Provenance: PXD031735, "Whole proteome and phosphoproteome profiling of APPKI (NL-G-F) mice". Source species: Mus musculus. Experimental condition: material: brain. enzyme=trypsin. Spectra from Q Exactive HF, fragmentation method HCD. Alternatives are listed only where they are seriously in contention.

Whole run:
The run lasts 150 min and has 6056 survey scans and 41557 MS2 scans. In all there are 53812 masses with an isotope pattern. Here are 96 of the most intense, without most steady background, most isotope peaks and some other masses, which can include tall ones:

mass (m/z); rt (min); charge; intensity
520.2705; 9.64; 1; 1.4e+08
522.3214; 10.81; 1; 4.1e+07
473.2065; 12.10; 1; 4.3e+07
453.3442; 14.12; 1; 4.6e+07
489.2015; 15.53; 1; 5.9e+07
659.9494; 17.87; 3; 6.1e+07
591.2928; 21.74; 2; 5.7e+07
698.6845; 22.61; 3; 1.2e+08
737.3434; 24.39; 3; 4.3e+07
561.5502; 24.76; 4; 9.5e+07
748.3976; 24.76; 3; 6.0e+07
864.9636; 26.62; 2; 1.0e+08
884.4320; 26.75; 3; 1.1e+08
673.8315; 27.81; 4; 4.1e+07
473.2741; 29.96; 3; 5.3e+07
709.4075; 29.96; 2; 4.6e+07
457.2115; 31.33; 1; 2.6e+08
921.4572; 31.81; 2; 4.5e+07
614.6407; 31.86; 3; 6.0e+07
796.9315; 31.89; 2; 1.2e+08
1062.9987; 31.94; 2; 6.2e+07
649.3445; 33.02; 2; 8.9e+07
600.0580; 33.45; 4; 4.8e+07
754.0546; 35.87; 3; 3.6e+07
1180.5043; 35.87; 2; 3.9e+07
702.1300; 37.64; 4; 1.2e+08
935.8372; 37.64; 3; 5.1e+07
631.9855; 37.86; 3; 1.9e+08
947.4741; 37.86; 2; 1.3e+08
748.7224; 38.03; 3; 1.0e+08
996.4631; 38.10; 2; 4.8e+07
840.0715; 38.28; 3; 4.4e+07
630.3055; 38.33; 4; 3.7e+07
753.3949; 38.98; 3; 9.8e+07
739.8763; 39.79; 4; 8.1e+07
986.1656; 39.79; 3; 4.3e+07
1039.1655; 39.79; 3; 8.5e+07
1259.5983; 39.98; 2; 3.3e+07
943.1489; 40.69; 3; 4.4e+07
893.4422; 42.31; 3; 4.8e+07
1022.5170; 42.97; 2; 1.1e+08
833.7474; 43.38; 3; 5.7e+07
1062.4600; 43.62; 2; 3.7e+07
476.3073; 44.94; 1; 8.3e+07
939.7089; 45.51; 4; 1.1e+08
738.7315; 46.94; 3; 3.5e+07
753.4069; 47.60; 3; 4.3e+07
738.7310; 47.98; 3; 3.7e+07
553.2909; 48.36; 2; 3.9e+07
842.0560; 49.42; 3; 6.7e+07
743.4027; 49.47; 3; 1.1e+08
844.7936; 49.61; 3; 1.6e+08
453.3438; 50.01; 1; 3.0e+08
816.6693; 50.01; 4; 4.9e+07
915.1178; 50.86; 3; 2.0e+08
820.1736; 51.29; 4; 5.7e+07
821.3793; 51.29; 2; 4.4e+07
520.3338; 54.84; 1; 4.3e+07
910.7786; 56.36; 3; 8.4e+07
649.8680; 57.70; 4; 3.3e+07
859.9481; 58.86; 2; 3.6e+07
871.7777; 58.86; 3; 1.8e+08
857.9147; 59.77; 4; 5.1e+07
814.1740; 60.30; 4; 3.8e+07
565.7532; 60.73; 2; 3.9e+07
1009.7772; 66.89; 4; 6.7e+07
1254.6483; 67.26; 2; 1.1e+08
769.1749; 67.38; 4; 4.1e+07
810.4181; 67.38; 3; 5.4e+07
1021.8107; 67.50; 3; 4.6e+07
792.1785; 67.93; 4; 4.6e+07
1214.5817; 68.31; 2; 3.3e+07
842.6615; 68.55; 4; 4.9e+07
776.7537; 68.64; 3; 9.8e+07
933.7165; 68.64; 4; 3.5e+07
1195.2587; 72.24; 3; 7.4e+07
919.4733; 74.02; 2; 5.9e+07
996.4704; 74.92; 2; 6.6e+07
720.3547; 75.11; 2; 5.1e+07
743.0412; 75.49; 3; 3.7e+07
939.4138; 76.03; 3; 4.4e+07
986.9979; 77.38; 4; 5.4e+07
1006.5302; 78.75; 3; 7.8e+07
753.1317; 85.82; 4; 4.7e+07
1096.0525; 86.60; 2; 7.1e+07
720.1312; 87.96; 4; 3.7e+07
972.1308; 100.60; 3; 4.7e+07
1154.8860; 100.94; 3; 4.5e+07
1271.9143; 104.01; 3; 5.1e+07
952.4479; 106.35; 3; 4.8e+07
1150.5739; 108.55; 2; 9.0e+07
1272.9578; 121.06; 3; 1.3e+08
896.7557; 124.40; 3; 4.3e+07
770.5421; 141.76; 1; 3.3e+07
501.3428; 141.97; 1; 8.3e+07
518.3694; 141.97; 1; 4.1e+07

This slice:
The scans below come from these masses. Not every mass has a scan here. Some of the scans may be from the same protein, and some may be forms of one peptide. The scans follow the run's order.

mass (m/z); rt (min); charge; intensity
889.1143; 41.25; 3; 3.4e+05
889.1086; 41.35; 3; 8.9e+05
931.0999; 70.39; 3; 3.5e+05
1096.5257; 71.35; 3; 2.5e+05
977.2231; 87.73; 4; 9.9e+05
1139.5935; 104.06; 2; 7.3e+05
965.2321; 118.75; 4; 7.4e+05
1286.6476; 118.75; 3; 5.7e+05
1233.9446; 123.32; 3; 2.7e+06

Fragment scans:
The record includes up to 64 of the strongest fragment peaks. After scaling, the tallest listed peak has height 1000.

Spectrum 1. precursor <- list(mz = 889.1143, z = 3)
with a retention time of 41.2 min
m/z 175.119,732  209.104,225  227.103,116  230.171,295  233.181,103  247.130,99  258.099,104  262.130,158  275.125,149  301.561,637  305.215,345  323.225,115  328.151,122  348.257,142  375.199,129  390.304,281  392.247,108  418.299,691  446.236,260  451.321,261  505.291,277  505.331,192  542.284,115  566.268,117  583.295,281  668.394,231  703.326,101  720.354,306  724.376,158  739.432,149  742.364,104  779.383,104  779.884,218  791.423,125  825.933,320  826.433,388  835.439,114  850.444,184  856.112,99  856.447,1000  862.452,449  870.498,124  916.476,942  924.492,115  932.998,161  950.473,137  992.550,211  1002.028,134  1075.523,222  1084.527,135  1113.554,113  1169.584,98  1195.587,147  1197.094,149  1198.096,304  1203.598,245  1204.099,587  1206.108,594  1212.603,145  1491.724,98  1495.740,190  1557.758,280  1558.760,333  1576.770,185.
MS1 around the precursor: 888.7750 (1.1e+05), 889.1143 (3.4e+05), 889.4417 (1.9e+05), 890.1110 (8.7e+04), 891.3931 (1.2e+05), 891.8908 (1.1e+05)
Matched peaks: 856.447 is parent-H3PO4+++ isotope, 916.476 is y8, 175.119 is y1, 418.299 is b1, 826.433 is b14-H3PO4++ isotope, 305.215 is intact tag, 1558.760 is y15-H3PO4 isotope, 825.933 is b14-H3PO4++, 720.354 is y6, 390.304 is a1, 583.295 is y5, 1557.758 is y15-H3PO4, 505.291 is b7++, 446.236 is y4, 668.394 is b3, 779.884 is y15-H3PO4++ isotope, 992.550 is b7-NH3, 505.331 is b2, 739.432 is b4, 375.199 is y3, 791.423 is b13++, 566.268 is y5-NH3, 542.284 is internal-PVHHA, 1113.554 is y11-H3PO4, 779.383 is y15-H3PO4++, 703.326 is y6-NH3, 856.112 is parent-H3PO4+++
Candidate: (tmtpro)-LSYAGGRPPSYAGS(ph)PVHHAAER via the M+1 peak
Probability correct: 90%
Close rivals: none in contention
Protein: SRC kinase signaling inhibitor 1 (Srcin1, Q9QWI6)

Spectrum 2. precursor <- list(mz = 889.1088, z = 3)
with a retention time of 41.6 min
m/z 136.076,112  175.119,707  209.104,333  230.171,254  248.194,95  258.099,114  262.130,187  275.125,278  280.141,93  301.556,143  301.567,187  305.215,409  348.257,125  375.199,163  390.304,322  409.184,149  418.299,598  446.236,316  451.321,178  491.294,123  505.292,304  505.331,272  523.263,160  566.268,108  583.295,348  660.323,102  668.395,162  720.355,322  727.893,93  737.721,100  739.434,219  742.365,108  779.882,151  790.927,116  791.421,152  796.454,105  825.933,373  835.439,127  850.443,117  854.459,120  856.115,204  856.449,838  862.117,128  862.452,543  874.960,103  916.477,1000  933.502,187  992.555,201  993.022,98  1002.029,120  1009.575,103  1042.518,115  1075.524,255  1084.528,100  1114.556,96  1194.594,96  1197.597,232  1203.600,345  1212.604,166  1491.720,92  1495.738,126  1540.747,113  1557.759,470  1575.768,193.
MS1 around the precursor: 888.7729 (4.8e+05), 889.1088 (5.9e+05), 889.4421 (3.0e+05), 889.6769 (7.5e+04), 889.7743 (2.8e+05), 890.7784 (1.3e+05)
Matched peaks: 916.477 is y8, 856.449 is parent-H3PO4+++ isotope, 175.119 is y1, 418.299 is b1, 1557.759 is y15-H3PO4, 305.215 is intact tag, 825.933 is b14-H3PO4++, 583.295 is y5, 209.104 is internal-HA, 720.355 is y6, 390.304 is a1, 446.236 is y4, 505.292 is b7++, 275.125 is internal-HH, 505.331 is b2, 739.434 is b4, 856.115 is parent-H3PO4+++, 992.555 is b7-NH3, 375.199 is y3, 668.395 is b3, 791.421 is b13++, 409.184 is internal-HAAE, 1042.518 is y10-H3PO4, 136.076 is Imm-Y, 566.268 is y5-NH3, 796.454 is b5, 1009.575 is b7, 280.141 is internal-HAA
Candidate: (tmtpro)-LSYAGGRPPSYAGS(ph)PVHHAAER via the M+1 peak
Probability correct: 99%
Close rivals: none in contention
Protein: SRC kinase signaling inhibitor 1 (Srcin1, Q9QWI6)

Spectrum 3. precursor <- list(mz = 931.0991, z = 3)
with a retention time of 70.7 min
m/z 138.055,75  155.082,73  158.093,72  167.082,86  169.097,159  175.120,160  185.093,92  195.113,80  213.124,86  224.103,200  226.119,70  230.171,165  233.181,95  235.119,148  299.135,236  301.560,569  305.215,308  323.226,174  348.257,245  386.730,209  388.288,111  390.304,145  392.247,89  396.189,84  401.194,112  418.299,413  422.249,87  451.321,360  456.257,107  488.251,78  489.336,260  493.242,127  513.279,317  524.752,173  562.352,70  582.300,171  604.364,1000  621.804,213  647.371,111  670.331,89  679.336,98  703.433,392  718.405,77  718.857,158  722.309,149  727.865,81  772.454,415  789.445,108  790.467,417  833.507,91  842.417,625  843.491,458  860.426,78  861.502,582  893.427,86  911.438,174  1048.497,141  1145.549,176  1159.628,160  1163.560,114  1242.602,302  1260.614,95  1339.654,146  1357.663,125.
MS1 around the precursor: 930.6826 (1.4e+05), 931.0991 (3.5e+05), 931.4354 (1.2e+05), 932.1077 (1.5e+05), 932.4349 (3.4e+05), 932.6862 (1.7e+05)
Matched peaks: 604.364 is b3, 842.417 is y8-H3PO4, 861.502 is b6, 843.491 is b6-H2O, 790.467 is b5, 772.454 is b5-H2O, 418.299 is b1, 703.433 is b4, 513.279 is y5, 305.215 is intact tag, 489.336 is b2, 582.300 is y6-H3PO4, 175.120 is y1, 169.097 is internal-AP, 235.119 is internal-PH, 390.304 is a1, 1357.663 is y13-H3PO4, 1163.560 is y11-H3PO4, 456.257 is y4, 679.336 is y13-H3PO4++, 1260.614 is y12-H3PO4, 185.093 is internal-SP, 833.507 is a6, 167.082 is internal-SP-H2O, 727.865 is y14-H3PO4++, 195.113 is internal-PP, 155.082 is internal-GP, 158.093 is y1-NH3
Candidate: (tmtpro)-LADVSAPS(ph)GGPPPPHSPYS(ph)GPPSR
Probability correct: 80%
Close rivals: (tmtpro)-LADVSAPS(ph)GGPPPPHS(ph)PYSGPPSR (confidence 15%)
Same sequence; the site is what is uncertain.
Protein: SRC kinase signaling inhibitor 1 (Srcin1, Q9QWI6)

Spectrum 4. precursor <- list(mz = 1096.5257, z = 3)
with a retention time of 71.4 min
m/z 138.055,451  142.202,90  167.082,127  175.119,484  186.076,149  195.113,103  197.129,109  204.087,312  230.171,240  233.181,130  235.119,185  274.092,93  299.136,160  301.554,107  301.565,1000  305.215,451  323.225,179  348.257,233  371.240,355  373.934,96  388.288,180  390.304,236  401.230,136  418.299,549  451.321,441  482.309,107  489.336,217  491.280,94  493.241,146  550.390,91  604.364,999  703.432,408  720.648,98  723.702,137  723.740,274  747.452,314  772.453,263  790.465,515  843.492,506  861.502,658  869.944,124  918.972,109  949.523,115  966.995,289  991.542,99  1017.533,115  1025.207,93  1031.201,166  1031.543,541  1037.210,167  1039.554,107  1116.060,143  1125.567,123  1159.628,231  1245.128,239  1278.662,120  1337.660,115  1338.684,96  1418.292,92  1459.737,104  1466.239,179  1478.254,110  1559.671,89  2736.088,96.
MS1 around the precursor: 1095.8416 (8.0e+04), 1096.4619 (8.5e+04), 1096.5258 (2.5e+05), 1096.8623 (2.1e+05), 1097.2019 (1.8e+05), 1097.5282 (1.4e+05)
Matched peaks: 604.364 is b3, 861.502 is b6, 418.299 is b1, 790.465 is b5, 843.492 is b6-H2O, 175.119 is y1, 305.215 is intact tag, 703.432 is b4, 371.240 is y3, 772.453 is b5-H2O, 390.304 is a1, 1159.628 is b10, 489.336 is b2, 299.136 is internal-PSGG, 493.241 is internal-PSGGPP, 991.542 is y10-H3PO4, 1338.684 is y13-H3PO4
Candidate: (tmtpro)-LADVSAPSGGPPPPHS(ph)PYSGPPSRGS(ph)PVR
Probability correct: 60%
Close rivals: (tmtpro)-LADVSAPSGGPPPPHS(ph)PYSGPPS(ph)RGSPVR (confidence 10%); (tmtpro)-LADVSAPSGGPPPPHSPYS(ph)GPPSRGS(ph)PVR (confidence 5%)
Same sequence; the site is what is uncertain.
Protein: SRC kinase signaling inhibitor 1 (Srcin1, Q9QWI6), if the peptide is right

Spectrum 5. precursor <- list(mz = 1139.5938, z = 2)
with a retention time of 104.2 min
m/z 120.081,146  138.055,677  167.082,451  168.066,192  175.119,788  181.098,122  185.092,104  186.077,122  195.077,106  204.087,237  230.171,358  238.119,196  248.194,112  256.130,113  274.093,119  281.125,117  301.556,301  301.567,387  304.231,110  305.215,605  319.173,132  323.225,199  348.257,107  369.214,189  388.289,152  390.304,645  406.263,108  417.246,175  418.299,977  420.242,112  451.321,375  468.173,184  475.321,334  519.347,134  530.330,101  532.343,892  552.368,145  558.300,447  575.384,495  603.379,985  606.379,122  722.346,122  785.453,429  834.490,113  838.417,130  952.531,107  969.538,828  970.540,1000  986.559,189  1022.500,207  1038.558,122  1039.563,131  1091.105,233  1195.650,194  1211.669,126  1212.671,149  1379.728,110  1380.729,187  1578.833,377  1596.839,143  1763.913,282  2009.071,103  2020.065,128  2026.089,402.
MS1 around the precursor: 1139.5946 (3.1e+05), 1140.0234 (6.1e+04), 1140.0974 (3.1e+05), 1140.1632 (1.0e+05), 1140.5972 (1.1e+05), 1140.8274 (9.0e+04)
Matched peaks: 970.540 is y9 isotope, 603.379 is b4, 418.299 is b1, 532.343 is b3, 969.538 is y9, 175.119 is y1, 390.304 is a1, 305.215 is intact tag, 575.384 is a4, 785.453 is y7, 475.321 is b2, 238.119 is internal-PTG-H2O, 986.559 is b8, 369.214 is internal-PSAI, 417.246 is y3, 1212.671 is b11-H3PO4 isotope, 1039.563 is y10-H3PO4 isotope, 1211.669 is b11-H3PO4, 1038.558 is y10-H3PO4, 256.130 is internal-PTG, 1379.728 is y14-H3PO4, 530.330 is y4
Candidate: (tmtpro)-LGGAPTGQGVS(ph)PSPSAILER
Probability correct: 95%
Close rivals: none in contention
Protein: SRC kinase signaling inhibitor 1 (Srcin1, Q9QWI6)

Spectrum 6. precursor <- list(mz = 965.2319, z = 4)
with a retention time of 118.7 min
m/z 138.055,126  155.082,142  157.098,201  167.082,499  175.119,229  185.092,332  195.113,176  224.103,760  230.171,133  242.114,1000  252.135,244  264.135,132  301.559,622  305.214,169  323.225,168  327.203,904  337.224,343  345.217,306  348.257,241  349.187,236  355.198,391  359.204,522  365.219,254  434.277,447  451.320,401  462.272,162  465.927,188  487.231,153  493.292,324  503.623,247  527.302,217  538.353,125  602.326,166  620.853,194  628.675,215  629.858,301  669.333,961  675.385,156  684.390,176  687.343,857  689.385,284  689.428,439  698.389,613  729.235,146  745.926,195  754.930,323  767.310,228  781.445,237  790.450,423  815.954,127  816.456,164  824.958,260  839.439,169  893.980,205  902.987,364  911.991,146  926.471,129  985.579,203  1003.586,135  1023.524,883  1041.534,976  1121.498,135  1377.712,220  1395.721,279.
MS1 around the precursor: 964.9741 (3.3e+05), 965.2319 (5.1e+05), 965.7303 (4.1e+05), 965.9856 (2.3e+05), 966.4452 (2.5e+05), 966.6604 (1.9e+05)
Matched peaks: 242.114 is internal-PSG, 1041.534 is y11, 669.333 is y7-H2O, 1023.524 is y11-H2O, 687.343 is y7, 224.103 is internal-PSG-H2O, 359.204 is y3, 689.428 is b3, 355.198 is internal-GLPS, 493.292 is b6-H3PO4++, 345.217 is b3++, 1395.721 is y15, 365.219 is internal-PPGL, 252.135 is y5++, 349.187 is internal-PPPG, 175.119 is y1, 1377.712 is y15-H2O, 985.579 is b6-H3PO4, 305.214 is intact tag, 839.439 is y9-H2O, 462.272 is internal-PPPGL, 926.471 is y10-H2O
Candidate: (tmtpro)-RLN(deam)NLS(ph)PAS(ph)HLASSSPPPGLPSGLPSGLPSGSPSR via the M+1 peak
Probability correct: 60%
Close rivals: none in contention
Protein: SRC kinase signaling inhibitor 1 (Srcin1, Q9QWI6), if the peptide is right

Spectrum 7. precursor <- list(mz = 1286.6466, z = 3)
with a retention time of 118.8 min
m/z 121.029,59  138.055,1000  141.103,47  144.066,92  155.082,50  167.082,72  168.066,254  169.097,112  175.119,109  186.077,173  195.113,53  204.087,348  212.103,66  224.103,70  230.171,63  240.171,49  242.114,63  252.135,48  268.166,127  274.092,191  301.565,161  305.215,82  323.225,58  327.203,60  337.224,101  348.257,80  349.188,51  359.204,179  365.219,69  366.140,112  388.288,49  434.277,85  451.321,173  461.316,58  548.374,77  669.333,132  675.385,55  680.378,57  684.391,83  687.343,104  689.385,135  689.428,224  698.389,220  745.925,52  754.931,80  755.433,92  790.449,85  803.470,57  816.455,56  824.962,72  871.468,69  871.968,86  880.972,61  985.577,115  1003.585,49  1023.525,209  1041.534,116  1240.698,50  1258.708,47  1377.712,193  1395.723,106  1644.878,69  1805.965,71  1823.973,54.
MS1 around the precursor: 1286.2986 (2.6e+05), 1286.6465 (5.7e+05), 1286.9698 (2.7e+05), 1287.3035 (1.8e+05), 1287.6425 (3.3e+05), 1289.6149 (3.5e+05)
Matched peaks: 689.428 is b3, 1023.525 is y11-H2O, 1377.712 is y15-H2O, 359.204 is y3, 669.333 is y7-H2O, 268.166 is internal-PGL, 1041.534 is y11, 985.577 is b6-H3PO4, 175.119 is y1, 1395.723 is y15, 687.343 is y7, 871.968 is y19-H2O++ isotope, 305.215 is intact tag, 224.103 is internal-PSG-H2O, 365.219 is internal-PPGL, 1644.878 is y18-H2O, 871.468 is y19-H2O++, 242.114 is internal-PSG, 461.316 is b1, 803.470 is b4, 349.188 is internal-PPPG, 252.135 is y5++
Candidate: (tmtpro)-RLN(deam)NLS(ph)PAS(ph)HLASSSPPPGLPSGLPSGLPSGSPSR via the M+1 peak
Probability correct: 35%
Close rivals: (tmtpro)-RLNNLSPASHLASSS(ph)PPPGLPS(ph)GLPSGLPSGSPSR via the M+2 peak (confidence 10%); (tmtpro)-RLNNLSPASHLASSS(ph)PPPGLPSGLPSGLPSGS(ph)PSR via the M+2 peak (confidence 10%)
Protein: SRC kinase signaling inhibitor 1 (Srcin1, Q9QWI6), if the peptide is right

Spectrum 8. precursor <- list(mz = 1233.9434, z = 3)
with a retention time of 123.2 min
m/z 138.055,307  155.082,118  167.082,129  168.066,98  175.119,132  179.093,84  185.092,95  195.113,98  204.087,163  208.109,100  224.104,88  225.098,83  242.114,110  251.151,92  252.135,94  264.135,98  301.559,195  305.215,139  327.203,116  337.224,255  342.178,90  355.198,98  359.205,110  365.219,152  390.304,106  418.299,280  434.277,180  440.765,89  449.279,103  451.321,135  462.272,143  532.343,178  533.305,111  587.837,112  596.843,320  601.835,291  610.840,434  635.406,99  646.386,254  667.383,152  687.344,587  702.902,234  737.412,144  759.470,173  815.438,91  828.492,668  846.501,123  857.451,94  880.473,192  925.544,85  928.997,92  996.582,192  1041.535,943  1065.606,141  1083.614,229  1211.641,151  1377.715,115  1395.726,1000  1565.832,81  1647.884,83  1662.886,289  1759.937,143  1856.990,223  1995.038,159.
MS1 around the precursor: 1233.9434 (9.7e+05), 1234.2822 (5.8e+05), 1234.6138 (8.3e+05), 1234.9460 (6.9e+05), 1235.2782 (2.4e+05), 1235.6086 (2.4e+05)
Matched peaks: 1395.726 is y15, 1041.535 is y11, 828.492 is b5-H3PO4, 687.344 is y7, 610.840 is b9-H3PO4++, 1662.886 is y18, 418.299 is b1, 646.386 is b3, 702.902 is b11-H3PO4++, 1083.614 is b8-H3PO4, 1856.990 is y20, 880.473 is y19++, 996.582 is b7-H3PO4, 532.343 is b2, 759.470 is b4, 365.219 is internal-PPGL, 667.383 is b10-H3PO4++, 1211.641 is y13, 462.272 is internal-PPPGL, 1759.937 is y19, 305.215 is intact tag, 175.119 is y1, 167.082 is internal-PS-H2O, 155.082 is internal-PG, 1377.715 is y15-H2O, 359.205 is y3, 242.114 is internal-PSG, 390.304 is a1, 195.113 is internal-PP, 355.198 is internal-GLPS, 185.092 is internal-PS, 857.451 is y9, 252.135 is y5++, 928.997 is y20++, 251.151 is internal-HL, 342.178 is y3-NH3, 224.104 is internal-PSG-H2O, 925.544 is b6-H3PO4, 225.098 is internal-SH, 1565.832 is y17
Candidate: (tmtpro)-LNNLS(ph)PASHLASSS(ph)PPPGLPSGLPSGLPSGSPSR
Probability correct: 45%
Close rivals: (tmtpro)-LNNLSPAS(ph)HLASSS(ph)PPPGLPSGLPSGLPSGSPSR (confidence 40%)
Same sequence; the site is what is uncertain.
Protein: SRC kinase signaling inhibitor 1 (Srcin1, Q9QWI6), if the peptide is right

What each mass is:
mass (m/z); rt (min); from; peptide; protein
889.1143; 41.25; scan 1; (tmtpro)-LSYAGGRPPSYAGS(ph)PVHHAAER via the M+1 peak; Srcin1
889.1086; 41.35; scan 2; (tmtpro)-LSYAGGRPPSYAGS(ph)PVHHAAER via the M+1 peak; Srcin1
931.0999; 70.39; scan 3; (tmtpro)-LADVSAPS(ph)GGPPPPHSPYS(ph)GPPSR (site uncertain); Srcin1
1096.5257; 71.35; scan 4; (tmtpro)-LADVSAPSGGPPPPHS(ph)PYSGPPSRGS(ph)PVR (uncertain); Srcin1, if the peptide is right
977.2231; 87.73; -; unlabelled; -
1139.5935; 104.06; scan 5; (tmtpro)-LGGAPTGQGVS(ph)PSPSAILER; Srcin1
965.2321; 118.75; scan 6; (tmtpro)-RLN(deam)NLS(ph)PAS(ph)HLASSSPPPGLPSGLPSGLPSGSPSR via the M+1 peak (uncertain); Srcin1, if the peptide is right
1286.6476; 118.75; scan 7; (tmtpro)-RLN(deam)NLS(ph)PAS(ph)HLASSSPPPGLPSGLPSGLPSGSPSR via the M+1 peak (only a guess); Srcin1, if the peptide is right
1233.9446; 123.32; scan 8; (tmtpro)-LNNLS(ph)PASHLASSS(ph)PPPGLPSGLPSGLPSGSPSR (only a guess); Srcin1, if the peptide is right

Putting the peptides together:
- Scans 1, 2, 3 and 5: 3 peptides of SRC kinase signaling inhibitor 1 (Srcin1, Q9QWI6). These scans cover residues 398-439 and 544-567 of its 1250 residues. Scans 4, 6, 7 and 8 may belong here too.